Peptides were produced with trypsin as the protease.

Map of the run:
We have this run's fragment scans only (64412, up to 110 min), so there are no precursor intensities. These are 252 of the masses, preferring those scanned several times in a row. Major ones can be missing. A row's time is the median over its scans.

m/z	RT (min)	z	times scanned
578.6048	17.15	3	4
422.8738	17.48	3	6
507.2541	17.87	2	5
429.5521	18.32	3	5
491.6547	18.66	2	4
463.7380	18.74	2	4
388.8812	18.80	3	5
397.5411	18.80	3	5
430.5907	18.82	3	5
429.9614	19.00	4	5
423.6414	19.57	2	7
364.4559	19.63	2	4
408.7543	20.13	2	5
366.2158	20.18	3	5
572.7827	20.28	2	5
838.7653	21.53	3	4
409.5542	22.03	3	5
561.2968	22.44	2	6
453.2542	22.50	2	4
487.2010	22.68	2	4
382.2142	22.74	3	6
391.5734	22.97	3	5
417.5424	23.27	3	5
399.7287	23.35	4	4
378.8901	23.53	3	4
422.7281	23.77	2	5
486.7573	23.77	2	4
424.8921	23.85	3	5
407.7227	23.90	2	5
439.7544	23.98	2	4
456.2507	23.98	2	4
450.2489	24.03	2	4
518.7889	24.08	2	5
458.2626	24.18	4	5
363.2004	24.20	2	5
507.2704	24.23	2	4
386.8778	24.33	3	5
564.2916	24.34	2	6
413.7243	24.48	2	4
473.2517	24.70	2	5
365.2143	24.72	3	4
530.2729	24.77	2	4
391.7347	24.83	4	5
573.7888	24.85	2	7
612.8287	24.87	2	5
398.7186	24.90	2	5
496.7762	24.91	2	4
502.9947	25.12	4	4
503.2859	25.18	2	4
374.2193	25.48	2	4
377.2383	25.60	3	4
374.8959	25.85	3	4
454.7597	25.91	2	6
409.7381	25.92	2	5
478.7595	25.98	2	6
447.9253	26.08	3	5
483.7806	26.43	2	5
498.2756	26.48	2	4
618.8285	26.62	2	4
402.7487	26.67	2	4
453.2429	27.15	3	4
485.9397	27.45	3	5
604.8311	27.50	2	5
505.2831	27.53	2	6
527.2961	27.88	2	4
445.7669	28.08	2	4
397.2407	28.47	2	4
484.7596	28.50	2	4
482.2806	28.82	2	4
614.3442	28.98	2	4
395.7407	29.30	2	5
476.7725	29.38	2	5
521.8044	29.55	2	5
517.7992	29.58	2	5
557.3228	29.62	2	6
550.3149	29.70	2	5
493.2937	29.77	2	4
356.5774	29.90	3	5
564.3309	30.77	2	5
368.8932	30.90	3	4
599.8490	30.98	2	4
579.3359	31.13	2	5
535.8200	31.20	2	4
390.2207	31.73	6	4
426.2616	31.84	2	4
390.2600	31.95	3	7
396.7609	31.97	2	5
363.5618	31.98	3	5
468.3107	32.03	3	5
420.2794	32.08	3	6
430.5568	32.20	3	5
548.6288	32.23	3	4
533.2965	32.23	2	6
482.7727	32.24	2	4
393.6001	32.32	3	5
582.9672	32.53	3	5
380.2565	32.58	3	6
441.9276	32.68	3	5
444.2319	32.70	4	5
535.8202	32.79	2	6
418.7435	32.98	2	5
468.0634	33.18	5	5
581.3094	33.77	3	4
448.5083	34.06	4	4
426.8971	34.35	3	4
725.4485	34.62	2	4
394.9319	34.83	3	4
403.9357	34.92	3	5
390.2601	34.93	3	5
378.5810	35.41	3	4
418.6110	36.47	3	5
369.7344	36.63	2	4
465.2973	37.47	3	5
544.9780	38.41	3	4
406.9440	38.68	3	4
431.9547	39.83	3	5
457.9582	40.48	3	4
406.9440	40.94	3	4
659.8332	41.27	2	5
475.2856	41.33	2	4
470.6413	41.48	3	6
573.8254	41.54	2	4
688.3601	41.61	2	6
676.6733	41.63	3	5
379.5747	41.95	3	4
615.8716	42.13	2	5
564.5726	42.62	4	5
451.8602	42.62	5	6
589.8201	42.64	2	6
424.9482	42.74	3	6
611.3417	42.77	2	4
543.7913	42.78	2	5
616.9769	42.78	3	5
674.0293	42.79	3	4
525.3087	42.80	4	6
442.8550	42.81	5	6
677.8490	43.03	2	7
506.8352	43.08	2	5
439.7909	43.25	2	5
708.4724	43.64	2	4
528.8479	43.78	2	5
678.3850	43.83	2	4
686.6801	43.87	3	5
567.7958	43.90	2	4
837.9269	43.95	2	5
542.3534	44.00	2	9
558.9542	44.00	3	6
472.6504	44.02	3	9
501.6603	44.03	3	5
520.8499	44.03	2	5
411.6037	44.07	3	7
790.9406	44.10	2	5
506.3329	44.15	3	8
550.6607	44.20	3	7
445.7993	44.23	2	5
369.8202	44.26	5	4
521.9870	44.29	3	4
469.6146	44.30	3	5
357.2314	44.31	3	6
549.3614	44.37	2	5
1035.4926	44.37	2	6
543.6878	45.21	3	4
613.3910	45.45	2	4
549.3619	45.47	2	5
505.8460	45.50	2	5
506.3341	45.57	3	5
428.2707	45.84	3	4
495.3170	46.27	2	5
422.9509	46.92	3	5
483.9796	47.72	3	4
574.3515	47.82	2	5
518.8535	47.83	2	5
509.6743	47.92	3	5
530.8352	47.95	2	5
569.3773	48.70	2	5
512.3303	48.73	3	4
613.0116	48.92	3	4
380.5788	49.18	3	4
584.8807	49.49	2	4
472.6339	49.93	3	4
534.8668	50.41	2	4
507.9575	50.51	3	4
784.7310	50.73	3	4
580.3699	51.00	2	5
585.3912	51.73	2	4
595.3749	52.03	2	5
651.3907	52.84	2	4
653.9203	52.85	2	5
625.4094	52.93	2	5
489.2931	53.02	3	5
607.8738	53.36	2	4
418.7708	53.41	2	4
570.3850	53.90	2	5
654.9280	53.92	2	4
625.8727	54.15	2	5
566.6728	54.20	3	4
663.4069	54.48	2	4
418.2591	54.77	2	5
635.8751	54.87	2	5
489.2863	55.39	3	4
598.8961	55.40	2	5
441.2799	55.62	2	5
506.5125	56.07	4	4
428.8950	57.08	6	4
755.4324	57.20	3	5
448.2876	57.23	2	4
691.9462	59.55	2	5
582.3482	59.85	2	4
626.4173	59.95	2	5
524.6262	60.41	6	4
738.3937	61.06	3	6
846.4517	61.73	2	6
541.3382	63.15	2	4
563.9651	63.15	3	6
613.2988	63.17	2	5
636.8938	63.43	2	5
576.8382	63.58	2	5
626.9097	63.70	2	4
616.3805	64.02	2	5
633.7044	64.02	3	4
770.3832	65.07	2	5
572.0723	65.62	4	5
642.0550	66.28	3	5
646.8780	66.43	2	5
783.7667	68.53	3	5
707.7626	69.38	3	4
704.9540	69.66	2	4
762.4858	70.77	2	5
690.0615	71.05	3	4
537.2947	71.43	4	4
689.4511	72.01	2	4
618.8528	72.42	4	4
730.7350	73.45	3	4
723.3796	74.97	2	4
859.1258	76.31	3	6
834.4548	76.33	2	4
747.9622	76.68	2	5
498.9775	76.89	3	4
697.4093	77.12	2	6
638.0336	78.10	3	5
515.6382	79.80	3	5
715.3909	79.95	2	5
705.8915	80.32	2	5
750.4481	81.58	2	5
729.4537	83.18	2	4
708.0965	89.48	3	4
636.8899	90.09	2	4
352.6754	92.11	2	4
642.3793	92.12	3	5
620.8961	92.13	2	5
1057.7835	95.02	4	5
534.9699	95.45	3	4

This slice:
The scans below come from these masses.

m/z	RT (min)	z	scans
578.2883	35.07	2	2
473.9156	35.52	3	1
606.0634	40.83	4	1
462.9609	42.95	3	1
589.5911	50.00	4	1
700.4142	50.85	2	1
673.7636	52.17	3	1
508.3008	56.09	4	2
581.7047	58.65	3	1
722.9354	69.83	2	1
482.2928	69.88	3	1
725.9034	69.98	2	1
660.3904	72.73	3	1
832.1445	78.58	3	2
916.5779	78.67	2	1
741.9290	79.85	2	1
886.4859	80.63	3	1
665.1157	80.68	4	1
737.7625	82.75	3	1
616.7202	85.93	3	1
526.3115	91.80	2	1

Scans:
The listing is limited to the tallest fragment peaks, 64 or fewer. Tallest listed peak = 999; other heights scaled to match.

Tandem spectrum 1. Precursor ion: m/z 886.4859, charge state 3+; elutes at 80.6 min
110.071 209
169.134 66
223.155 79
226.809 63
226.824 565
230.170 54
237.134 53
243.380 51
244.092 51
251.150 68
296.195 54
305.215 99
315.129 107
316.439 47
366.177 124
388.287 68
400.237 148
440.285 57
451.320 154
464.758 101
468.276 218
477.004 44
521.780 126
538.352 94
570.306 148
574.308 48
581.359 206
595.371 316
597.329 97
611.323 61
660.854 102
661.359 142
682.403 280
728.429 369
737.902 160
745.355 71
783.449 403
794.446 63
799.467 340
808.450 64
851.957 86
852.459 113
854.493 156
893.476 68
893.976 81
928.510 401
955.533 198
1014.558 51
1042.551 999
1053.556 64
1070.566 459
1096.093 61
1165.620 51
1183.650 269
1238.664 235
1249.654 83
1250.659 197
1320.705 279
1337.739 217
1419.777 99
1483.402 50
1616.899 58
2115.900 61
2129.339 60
Shortlist:
* (tmtpro)-YLFAENPVVHLDTATSGSK(tmtpro) [0.99]
Matched peaks:
110.071: H immonium
223.155: internal HL-CO
237.134: internal VH
244.092: internal EN
251.150: internal HL
296.195: internal PVV
305.215: cleaved tag
315.129: internal AEN
366.177: internal HLD
440.285: a1
451.320: y1
468.276: b1
538.352: y2
581.359: b2
595.371: y3
660.854: y10++
661.359: y10++ isotope
682.403: y4
728.429: b3
737.902: b10++
783.449: y5
794.446: b11++
799.467: b4
808.450: y13++
851.957: b12++
852.459: b12++ isotope
854.493: y6
893.476: b13-H2O++
893.976: b13-NH3++
928.510: b5
955.533: y7
1014.558: a6
1042.551: b6
1070.566: y8
1165.620: y9-H2O
1183.650: y9
1238.664: b8
1320.705: y10
1337.739: b9
1419.777: y11

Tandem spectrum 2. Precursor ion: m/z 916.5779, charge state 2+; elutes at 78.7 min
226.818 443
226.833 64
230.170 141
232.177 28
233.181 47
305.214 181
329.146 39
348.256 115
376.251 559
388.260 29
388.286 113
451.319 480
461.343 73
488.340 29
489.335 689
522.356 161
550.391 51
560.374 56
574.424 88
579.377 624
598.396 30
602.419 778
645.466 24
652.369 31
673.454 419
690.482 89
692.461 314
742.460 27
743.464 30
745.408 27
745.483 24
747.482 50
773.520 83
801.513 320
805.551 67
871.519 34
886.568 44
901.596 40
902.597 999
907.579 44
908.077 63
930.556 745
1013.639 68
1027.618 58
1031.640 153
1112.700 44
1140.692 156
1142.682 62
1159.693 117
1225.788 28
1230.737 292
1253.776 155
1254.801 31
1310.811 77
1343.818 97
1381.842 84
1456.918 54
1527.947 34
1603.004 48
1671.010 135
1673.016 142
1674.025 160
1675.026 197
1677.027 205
Shortlist:
* (tmtpro)-ALIAQEPLLGAK(tmtpro) [0.99]
Matched peaks:
305.214: cleaved tag
329.146: internal AQE
348.256: a1
376.251: b1
451.319: y1
461.343: a2
489.335: b2
522.356: y2
574.424: a3
579.377: y3
602.419: b3
673.454: b4
692.461: y4
773.520: a5
801.513: b5
805.551: y5
902.597: y6
907.579: precursor-H2O++
908.077: precursor-H2O++ isotope
930.556: b6
1027.618: b7
1031.640: y7
1112.700: a8
1140.692: b8
1142.682: y8-NH3
1159.693: y8
1225.788: a9
1230.737: y9
1253.776: b9
1343.818: y10
1381.842: b11

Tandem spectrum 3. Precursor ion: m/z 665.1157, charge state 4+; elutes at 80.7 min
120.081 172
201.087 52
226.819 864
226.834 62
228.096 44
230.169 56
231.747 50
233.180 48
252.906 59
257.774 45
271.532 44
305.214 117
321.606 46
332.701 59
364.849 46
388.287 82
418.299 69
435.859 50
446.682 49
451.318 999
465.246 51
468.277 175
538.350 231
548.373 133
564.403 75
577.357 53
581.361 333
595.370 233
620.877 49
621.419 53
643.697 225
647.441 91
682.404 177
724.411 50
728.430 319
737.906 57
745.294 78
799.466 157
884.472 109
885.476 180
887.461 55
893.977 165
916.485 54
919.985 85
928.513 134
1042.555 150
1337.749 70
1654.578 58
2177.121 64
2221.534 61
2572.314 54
Same neutral mass as scan 1, in a different charge state and at about the same time. The peaks in common include scan 1's b5, b6, b9, b10++, y1, y2, y3 and y4.
Shortlist:
* (tmtpro)-YLFAENPVVHLDTATSGSK(tmtpro) [0.99]
Matched peaks:
120.081: F immonium
201.087: internal AE
305.214: cleaved tag
332.701: y4-H2O++
451.318: y1
465.246: internal VHLD
468.277: b1
538.350: y2
577.357: y3-H2O
581.361: b2
595.370: y3
682.404: y4
728.430: b3
737.906: b10++
799.466: b4
893.977: b13-NH3++
928.513: b5
1042.555: b6
1337.749: b9

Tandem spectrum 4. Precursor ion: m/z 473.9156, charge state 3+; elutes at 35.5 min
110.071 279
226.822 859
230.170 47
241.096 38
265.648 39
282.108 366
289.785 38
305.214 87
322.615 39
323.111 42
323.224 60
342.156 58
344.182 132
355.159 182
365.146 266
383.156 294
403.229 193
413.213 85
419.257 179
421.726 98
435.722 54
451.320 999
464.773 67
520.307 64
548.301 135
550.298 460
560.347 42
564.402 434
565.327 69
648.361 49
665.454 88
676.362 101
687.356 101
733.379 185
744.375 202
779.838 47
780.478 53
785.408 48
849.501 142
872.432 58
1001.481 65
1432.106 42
Shortlist:
* (tmtpro)-NEQGHFIDR [0.99]
Matched peaks:
110.071: H immonium
305.214: cleaved tag
342.156: internal GHF
344.182: y5++
403.229: y3
419.257: b1
435.722: b5++
520.307: a2
548.301: b2
550.298: y4
648.361: a3
676.362: b3
687.356: y5
733.379: b4
744.375: y6
872.432: y7
1001.481: y8

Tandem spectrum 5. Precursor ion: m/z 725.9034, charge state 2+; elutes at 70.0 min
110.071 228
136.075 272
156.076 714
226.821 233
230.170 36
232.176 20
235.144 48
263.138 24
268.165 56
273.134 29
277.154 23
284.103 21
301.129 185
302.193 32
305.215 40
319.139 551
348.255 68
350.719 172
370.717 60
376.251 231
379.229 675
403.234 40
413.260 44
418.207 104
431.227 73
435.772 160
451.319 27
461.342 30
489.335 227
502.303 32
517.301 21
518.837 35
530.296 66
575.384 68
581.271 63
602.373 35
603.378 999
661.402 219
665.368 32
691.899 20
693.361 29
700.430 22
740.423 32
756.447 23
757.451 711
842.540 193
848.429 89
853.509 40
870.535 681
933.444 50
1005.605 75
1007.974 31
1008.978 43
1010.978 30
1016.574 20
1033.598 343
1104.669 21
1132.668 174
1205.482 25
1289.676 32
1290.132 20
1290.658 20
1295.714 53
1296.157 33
Shortlist:
* (tmtpro)-ALNPGLYVYH [0.99]
Matched peaks:
110.071: H immonium
136.075: Y immonium
156.076: y1
235.144: internal YV-CO
263.138: internal YV
268.165: internal PGL
277.154: internal LY
301.129: y2-H2O
305.215: cleaved tag
319.139: y2
348.255: a1
376.251: b1
418.207: y3
431.227: internal PGLY
461.342: a2
489.335: b2
530.296: internal PGLYV
575.384: a3
581.271: y4
603.378: b3
693.361: internal PGLYVY
700.430: b4
740.423: b5-NH3
757.451: b5
842.540: a6
848.429: y7
853.509: b6-NH3
870.535: b6
1005.605: a7
1016.574: b7-NH3
1033.598: b7
1104.669: a8
1132.668: b8

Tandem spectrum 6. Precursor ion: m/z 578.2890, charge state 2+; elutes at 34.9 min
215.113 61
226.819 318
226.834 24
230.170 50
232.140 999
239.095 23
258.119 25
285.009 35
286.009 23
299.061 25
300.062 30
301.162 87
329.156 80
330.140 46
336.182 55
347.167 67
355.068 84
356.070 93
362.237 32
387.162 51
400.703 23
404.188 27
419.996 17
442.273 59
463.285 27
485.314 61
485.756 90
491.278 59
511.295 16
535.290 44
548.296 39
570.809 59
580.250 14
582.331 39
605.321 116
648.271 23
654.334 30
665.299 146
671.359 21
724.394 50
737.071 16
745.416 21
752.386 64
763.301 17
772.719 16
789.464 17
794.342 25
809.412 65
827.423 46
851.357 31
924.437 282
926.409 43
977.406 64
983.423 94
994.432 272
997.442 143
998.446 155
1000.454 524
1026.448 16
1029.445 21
Shortlist:
* (tmtpro)-GEGGFGN(deam)GR [0.99]
Matched peaks:
215.113: y2-NH3
232.140: y2
329.156: y3-H2O
330.140: y3-NH3
347.167: y3
362.237: b1
387.162: y4-NH3
404.188: y4
463.285: a2
491.278: b2
548.296: b3
605.321: b4
648.271: y7-NH3
665.299: y7
724.394: a5
752.386: b5
794.342: y8
809.412: b6
924.437: b7

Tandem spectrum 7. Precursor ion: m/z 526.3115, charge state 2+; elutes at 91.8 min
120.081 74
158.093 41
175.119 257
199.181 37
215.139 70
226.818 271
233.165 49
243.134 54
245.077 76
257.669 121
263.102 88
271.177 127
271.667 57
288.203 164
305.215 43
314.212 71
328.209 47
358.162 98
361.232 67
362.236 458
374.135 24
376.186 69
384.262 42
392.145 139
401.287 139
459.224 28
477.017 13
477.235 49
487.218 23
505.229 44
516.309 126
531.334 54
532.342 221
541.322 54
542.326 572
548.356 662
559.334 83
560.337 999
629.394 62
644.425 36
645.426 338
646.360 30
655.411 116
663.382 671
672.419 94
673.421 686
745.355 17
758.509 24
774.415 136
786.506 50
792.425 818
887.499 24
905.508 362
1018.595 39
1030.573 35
Shortlist: no peptide assigned
Several fragments fit a peptide of similar m/z: (tmtpro)-GPTLLEDFILR/3 at m/z 526.65, with y1 175.119, y2 288.203, y3 401.287, y4 548.356, b3 560.337, y5 663.382, b4 673.421, b5 786.506, y6 792.425, y7 905.508, y8 1018.595, b7 1030.573

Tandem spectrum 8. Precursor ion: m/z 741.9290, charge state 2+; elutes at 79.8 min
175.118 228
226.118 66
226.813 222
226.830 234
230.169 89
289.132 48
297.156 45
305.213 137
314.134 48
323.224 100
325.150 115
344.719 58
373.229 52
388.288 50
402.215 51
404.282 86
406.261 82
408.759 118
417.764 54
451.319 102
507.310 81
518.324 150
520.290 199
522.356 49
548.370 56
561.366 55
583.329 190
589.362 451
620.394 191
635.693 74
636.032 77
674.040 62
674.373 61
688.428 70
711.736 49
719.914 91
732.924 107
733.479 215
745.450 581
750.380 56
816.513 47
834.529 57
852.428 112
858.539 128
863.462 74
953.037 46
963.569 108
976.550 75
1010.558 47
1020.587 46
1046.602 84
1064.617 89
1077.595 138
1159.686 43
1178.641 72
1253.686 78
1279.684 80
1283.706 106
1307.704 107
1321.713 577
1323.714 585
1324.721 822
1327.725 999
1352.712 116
Shortlist:
* (tmtpro)-TTLLTETLMR [0.99]
Matched peaks:
175.118: y1
289.132: y2-NH3
305.213: cleaved tag
402.215: y3-NH3
406.261: b1
507.310: b2
520.290: y4
620.394: b3
732.924: precursor-H2O++
733.479: b4
750.380: y6
816.513: b5-H2O
834.529: b5
863.462: y7
963.569: b6
976.550: y8
1046.602: b7-H2O
1064.617: b7
1077.595: y9
1159.686: b8-H2O

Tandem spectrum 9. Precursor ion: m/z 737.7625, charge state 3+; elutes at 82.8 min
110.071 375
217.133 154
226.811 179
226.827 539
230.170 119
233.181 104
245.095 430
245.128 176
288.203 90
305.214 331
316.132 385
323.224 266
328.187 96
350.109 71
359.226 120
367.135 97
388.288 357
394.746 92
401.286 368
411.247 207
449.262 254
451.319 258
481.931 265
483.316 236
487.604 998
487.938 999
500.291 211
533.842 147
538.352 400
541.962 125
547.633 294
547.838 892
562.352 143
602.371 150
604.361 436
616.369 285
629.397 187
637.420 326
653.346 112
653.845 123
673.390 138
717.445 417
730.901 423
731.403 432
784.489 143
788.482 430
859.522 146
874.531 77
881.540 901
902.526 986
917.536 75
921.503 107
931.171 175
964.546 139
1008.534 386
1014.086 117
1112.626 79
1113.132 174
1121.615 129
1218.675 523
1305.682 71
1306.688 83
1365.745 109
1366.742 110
Shortlist:
* (tmtpro)-EVAIANPM(ox)ALPFVSK(tmtpro) [0.99]
Matched peaks:
305.214: cleaved tag
316.132: internal PM(ox)A
451.319: y1
538.352: y2
604.361: b3
637.420: y3
717.445: b4
784.489: y4
788.482: b5
874.531: a6
881.540: y5
902.526: b6

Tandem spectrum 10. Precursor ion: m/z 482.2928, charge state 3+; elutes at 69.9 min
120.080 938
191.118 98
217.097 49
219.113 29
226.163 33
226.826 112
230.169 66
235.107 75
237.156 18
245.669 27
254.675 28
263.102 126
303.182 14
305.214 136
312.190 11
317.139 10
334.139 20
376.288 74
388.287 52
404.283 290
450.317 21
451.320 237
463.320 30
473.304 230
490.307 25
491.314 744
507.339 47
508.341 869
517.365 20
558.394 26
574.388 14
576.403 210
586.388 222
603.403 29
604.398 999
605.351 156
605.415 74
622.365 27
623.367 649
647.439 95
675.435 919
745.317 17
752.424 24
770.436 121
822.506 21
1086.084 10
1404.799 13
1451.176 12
Shortlist:
* (tmtpro)-VSLAFDGK(tmtpro) [0.99]
Matched peaks:
120.080: F immonium
191.118: internal AF-CO
219.113: internal AF
226.163: y1++
235.107: internal FD-CO
254.675: y2++
263.102: internal FD
303.182: y3-H2O++
305.214: cleaved tag
312.190: y3++
334.139: internal AFD
376.288: a1
404.283: b1
451.320: y1
463.320: a2
473.304: b2-H2O
491.314: b2
508.341: y2
576.403: a3
586.388: b3-H2O
604.398: b3
623.367: y3
647.439: a4
675.435: b4
752.424: y4-H2O
770.436: y4
822.506: b5

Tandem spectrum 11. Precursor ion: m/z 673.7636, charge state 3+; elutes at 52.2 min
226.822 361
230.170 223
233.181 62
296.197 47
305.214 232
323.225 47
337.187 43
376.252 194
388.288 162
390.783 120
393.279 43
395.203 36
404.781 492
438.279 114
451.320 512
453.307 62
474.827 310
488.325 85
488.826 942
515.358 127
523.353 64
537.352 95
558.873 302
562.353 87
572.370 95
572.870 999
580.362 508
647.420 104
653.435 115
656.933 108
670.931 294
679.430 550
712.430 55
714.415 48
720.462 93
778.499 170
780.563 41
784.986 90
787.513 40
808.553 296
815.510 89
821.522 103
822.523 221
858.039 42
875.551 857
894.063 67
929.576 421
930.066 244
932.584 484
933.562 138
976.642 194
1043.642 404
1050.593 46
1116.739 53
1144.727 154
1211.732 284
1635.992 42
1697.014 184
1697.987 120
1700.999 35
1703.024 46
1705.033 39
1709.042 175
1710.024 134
Shortlist:
* (tmtpro)-AK(tmtpro)PAPAPVVEK(tmtpro) [0.99]
Matched peaks:
296.197: internal PVV
305.214: cleaved tag
337.187: internal PAPA
376.252: b1
404.781: b2++
438.279: y5++
451.320: y1
453.307: b3++
488.826: b4++
537.352: b5++
562.353: y2-H2O
572.870: b6++
580.362: y2
670.931: b8++
679.430: y3
720.462: b9++
778.499: y4
780.563: a2
784.986: b10++
808.553: b2
822.523: y10++
875.551: y5
976.642: b4
1043.642: y7
1116.739: a6
1144.727: b6
1211.732: y9

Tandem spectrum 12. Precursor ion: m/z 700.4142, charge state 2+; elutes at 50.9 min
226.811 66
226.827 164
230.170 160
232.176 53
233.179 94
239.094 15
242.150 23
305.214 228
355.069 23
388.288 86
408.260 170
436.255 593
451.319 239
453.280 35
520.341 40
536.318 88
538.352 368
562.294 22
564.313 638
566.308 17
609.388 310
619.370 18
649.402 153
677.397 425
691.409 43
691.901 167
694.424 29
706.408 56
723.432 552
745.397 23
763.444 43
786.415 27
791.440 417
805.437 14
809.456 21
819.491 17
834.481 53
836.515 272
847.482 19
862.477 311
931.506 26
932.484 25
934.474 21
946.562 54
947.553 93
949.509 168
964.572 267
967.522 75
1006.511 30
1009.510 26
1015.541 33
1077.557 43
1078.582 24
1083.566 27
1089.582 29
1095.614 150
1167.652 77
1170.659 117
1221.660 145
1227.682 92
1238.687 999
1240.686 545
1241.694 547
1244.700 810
Shortlist:
* (tmtpro)-MQINASK(tmtpro) [0.99]
Matched peaks:
242.150: internal QI
305.214: cleaved tag
408.260: a1
436.255: b1
451.319: y1
520.341: y2-H2O
536.318: a2
538.352: y2
564.313: b2
609.388: y3
649.402: a3
677.397: b3
691.409: precursor-H2O++
691.901: precursor-NH3++
706.408: y4-NH3
723.432: y4
763.444: a4
791.440: b4
819.491: y5-NH3
834.481: a5
836.515: y5
862.477: b5
931.506: b6-H2O
932.484: b6-NH3
946.562: y6-H2O
947.553: y6-NH3
949.509: b6
964.572: y6

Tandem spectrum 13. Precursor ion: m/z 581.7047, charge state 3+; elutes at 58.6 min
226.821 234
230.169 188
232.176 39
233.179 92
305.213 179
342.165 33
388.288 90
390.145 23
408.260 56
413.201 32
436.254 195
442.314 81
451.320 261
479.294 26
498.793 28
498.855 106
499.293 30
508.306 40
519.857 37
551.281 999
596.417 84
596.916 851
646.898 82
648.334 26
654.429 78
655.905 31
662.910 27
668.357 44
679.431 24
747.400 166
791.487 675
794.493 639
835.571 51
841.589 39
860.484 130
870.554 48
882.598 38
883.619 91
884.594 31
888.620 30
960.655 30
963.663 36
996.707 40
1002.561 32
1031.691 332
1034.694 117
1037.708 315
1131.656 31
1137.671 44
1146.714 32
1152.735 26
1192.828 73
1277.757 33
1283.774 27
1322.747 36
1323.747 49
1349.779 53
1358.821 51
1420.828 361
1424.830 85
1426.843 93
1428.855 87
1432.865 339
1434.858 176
Shortlist:
* (tmtpro)-MDPVIK(tmtpro)K(tmtpro) [0.99]
Matched peaks:
305.213: cleaved tag
408.260: a1
436.254: b1
442.314: y2++
451.320: y1
498.855: y3++
551.281: b2
596.916: y5++
646.898: b6++
648.334: b3
654.429: y6++
747.400: b4
860.484: b5
883.619: y2
996.707: y3
1192.828: y5

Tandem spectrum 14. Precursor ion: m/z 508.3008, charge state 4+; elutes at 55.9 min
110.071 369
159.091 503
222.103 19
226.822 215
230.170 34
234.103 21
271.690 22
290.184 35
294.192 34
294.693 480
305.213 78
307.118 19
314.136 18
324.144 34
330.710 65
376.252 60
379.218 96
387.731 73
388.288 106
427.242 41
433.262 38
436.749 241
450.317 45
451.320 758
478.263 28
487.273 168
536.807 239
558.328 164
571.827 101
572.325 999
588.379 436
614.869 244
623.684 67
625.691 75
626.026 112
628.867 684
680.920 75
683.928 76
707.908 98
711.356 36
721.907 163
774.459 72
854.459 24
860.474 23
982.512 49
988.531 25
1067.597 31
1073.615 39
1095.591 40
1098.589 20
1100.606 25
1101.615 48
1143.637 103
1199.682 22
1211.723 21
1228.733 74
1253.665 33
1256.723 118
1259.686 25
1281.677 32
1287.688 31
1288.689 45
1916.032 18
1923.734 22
Shortlist:
* (tmtpro)-AQRPDTVALWHK(tmtpro) [0.99]
Matched peaks:
110.071: H immonium
159.091: W immonium
294.693: y2++
305.213: cleaved tag
314.136: internal PDT
324.144: internal WH
330.710: b3++
376.252: b1
379.218: y3-NH3++
387.731: y3++
436.749: b5++
451.320: y1
478.263: b6-H2O++
487.273: b6++
536.807: b7++
572.325: b8++
588.379: y2
628.867: b9++
721.907: b10++
774.459: y3
1143.637: b8
1228.733: a9
1256.723: b9

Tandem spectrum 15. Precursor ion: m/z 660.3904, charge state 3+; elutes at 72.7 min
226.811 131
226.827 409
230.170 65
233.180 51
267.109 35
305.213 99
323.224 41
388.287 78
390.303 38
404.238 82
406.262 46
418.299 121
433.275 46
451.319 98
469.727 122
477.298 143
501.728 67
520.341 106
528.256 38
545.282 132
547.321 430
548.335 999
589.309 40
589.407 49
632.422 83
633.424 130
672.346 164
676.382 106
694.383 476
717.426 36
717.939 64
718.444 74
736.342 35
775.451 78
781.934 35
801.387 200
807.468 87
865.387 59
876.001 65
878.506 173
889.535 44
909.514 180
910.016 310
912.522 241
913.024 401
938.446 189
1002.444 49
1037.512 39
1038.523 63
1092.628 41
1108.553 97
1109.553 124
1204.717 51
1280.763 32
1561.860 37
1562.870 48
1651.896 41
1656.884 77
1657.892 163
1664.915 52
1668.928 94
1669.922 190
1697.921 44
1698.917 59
Shortlist:
* (tmtpro)-IEEVLNK(tmtpro)PSWR [0.90]
Matched peaks:
305.213: cleaved tag
390.303: a1
418.299: b1
528.256: y4-NH3
545.282: y4
676.382: b3
717.939: b7++
718.444: b7++ isotope
775.451: b4
1204.717: y7
1561.860: y10
1562.870: y10 isotope

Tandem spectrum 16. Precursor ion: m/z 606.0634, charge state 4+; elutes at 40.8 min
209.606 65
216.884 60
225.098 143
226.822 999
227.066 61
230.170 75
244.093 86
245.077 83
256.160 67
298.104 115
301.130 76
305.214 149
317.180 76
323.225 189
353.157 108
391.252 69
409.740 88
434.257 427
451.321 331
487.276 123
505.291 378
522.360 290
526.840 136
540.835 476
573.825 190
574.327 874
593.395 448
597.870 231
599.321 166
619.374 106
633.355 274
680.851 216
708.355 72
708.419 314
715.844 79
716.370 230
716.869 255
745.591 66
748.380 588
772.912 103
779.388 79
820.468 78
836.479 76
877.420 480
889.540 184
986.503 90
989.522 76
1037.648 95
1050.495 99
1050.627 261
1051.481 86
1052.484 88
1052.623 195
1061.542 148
Shortlist:
* (tmtpro)-EAQDELAYHSHQN(deam)AAK(tmtpro) [0.98]
Matched peaks:
225.098: internal HS
227.066: internal DE-H2O
244.093: internal QD
245.077: internal DE
301.130: internal YH
305.214: cleaved tag
353.157: internal SHQ
434.257: b1
451.321: y1
487.276: y6++
505.291: b2
522.360: y2
593.395: y3
599.321: y8++
633.355: b3
680.851: y9++
708.419: y4
715.844: b10-H2O++
716.370: y10++
716.869: y10++ isotope
748.380: b4
772.912: y11++
836.479: y5
877.420: b5
1061.542: b7

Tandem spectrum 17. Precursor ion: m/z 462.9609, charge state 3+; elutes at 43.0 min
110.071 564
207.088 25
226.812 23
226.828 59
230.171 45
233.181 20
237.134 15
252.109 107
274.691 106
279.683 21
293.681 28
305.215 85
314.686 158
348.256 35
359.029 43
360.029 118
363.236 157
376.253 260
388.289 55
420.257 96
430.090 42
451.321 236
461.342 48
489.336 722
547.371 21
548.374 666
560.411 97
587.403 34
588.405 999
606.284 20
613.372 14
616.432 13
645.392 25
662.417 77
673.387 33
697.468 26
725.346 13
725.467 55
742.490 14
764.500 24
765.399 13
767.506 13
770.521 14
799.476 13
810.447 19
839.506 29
Shortlist:
* (tmtpro)-ALVHNPK(tmtpro) [0.99]
Matched peaks:
110.071: H immonium
237.134: internal VH
252.109: internal HN
274.691: y2++
305.215: cleaved tag
348.256: a1
363.236: b4++
376.253: b1
420.257: b5++
451.321: y1
461.342: a2
489.336: b2
548.374: y2
560.411: a3
588.405: b3
645.392: y3-NH3
662.417: y3
697.468: a4
725.467: b4
799.476: y4
839.506: b5

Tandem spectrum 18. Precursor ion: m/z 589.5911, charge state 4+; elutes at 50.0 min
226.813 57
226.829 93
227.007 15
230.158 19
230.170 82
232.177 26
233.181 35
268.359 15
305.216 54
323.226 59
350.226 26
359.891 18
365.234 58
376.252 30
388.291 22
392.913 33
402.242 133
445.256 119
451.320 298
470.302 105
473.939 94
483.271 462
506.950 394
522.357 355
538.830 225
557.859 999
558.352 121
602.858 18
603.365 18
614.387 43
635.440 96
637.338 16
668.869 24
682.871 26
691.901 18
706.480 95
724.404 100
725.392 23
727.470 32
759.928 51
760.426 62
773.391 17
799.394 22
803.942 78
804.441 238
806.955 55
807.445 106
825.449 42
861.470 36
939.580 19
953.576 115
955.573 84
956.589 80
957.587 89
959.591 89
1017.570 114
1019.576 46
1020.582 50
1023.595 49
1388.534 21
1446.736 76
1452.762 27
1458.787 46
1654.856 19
Shortlist:
* (tmtpro)-MK(tmtpro)AHQENAMAIAK(tmtpro) [0.99]
Matched peaks:
305.216: cleaved tag
402.242: b5+++
445.256: b6+++
451.320: y1
470.302: b3++
483.271: b7+++
506.950: b8+++
522.357: y2
538.830: b4++
602.858: b5++
603.365: b5++ isotope
635.440: y3
706.480: y4
724.404: b7++
759.928: b8++
760.426: b8++ isotope
825.449: b9++

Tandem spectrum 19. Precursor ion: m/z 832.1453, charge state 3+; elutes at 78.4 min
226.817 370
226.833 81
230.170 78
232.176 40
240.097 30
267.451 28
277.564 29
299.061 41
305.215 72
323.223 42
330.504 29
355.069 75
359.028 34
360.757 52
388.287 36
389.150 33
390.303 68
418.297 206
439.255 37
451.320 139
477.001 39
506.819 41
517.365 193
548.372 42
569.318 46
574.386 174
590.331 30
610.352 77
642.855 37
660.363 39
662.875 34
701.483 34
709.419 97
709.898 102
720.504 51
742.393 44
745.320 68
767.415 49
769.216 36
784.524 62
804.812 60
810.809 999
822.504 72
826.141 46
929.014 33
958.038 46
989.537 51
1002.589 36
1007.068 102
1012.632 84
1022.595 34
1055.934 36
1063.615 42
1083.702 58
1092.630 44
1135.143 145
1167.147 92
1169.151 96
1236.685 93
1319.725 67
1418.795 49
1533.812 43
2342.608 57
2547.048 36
Shortlist:
* (tmtpro)-LVGPLIDVM(ox)GSAGEDLK(tmtpro)R [0.99]
Matched peaks:
305.215: cleaved tag
360.757: y3++
390.303: a1
418.297: b1
439.255: internal PLID
517.365: b2
574.386: b3
590.331: y8++
720.504: y3
784.524: b5
810.809: precursor-CH4SO+++
826.141: precursor-H2O+++
989.537: y16++
1012.632: b7
1092.630: y7
1236.685: y9
1319.725: y10-CH4SO
1418.795: y11-CH4SO
1533.812: y12-CH4SO

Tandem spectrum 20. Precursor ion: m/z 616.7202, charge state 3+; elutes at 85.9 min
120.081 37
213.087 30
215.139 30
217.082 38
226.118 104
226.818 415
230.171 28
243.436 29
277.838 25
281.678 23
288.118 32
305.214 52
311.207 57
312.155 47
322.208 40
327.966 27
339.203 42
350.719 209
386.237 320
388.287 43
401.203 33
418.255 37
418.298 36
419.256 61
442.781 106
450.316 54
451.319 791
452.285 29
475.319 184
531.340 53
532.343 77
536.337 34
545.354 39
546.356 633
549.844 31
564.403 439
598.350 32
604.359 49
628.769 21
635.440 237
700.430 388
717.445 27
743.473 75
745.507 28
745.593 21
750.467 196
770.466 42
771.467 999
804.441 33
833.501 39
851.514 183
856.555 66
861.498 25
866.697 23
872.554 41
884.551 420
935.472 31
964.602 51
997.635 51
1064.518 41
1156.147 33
Shortlist:
* (tmtpro)-GIAPGAILTDALK(tmtpro) [0.99]
Matched peaks:
215.139: internal LT
217.082: internal TD
226.118: internal APG
288.118: internal TDA
305.214: cleaved tag
339.203: internal IAPG
401.203: internal LTDA
451.319: y1
452.285: internal PGAIL
475.319: b2
546.356: b3
564.403: y2
635.440: y3
700.430: b5
743.473: a6
750.467: y4
771.467: b6
833.501: y5-H2O
851.514: y5
856.555: a7
884.551: b7
964.602: y6
997.635: b8

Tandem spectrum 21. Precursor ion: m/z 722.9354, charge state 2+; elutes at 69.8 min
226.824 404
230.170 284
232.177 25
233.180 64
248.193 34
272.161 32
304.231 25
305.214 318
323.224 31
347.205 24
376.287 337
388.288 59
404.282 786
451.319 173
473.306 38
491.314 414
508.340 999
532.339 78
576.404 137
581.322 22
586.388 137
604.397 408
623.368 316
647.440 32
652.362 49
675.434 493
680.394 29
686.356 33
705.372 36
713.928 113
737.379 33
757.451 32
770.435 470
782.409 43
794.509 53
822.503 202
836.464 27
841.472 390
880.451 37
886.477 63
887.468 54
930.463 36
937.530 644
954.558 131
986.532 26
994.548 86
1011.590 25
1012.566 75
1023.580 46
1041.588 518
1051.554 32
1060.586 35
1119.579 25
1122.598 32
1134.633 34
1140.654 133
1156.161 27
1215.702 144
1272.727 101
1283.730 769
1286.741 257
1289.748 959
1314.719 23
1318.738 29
Same neutral mass as scan 10, at another charge and at about the same time. Shared peaks include that scan's b2, b3, b4, b5, y1, y2, y3 and y4.
Shortlist:
* (tmtpro)-VSLAFDGK(tmtpro) [0.99]
Matched peaks:
272.161: internal SLA
305.214: cleaved tag
376.287: a1
404.282: b1
451.319: y1
473.306: b2-H2O
491.314: b2
508.340: y2
576.404: a3
586.388: b3-H2O
604.397: b3
623.368: y3
647.440: a4
675.434: b4
713.928: precursor-H2O++
770.435: y4
794.509: a5
822.503: b5
841.472: y5
937.530: b6
954.558: y6
994.548: b7
1023.580: y7-H2O
1041.588: y7

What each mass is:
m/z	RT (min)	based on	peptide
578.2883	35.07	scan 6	(tmtpro)-GEGGFGN(deam)GR
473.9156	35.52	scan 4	(tmtpro)-NEQGHFIDR
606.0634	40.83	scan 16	(tmtpro)-EAQDELAYHSHQN(deam)AAK(tmtpro)
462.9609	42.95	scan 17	(tmtpro)-ALVHNPK(tmtpro)
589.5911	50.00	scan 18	(tmtpro)-MK(tmtpro)AHQENAMAIAK(tmtpro)
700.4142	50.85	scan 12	(tmtpro)-MQINASK(tmtpro)
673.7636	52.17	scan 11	(tmtpro)-AK(tmtpro)PAPAPVVEK(tmtpro)
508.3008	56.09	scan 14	(tmtpro)-AQRPDTVALWHK(tmtpro)
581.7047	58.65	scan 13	(tmtpro)-MDPVIK(tmtpro)K(tmtpro)
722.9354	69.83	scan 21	(tmtpro)-VSLAFDGK(tmtpro)
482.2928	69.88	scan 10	(tmtpro)-VSLAFDGK(tmtpro)
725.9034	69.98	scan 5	(tmtpro)-ALNPGLYVYH
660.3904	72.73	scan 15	(tmtpro)-IEEVLNK(tmtpro)PSWR
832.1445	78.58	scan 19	(tmtpro)-LVGPLIDVM(ox)GSAGEDLK(tmtpro)R
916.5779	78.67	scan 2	(tmtpro)-ALIAQEPLLGAK(tmtpro)
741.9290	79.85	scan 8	(tmtpro)-TTLLTETLMR
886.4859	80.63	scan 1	(tmtpro)-YLFAENPVVHLDTATSGSK(tmtpro)
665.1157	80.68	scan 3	(tmtpro)-YLFAENPVVHLDTATSGSK(tmtpro)
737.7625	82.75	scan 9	(tmtpro)-EVAIANPM(ox)ALPFVSK(tmtpro)
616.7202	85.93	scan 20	(tmtpro)-GIAPGAILTDALK(tmtpro)
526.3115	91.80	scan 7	unknown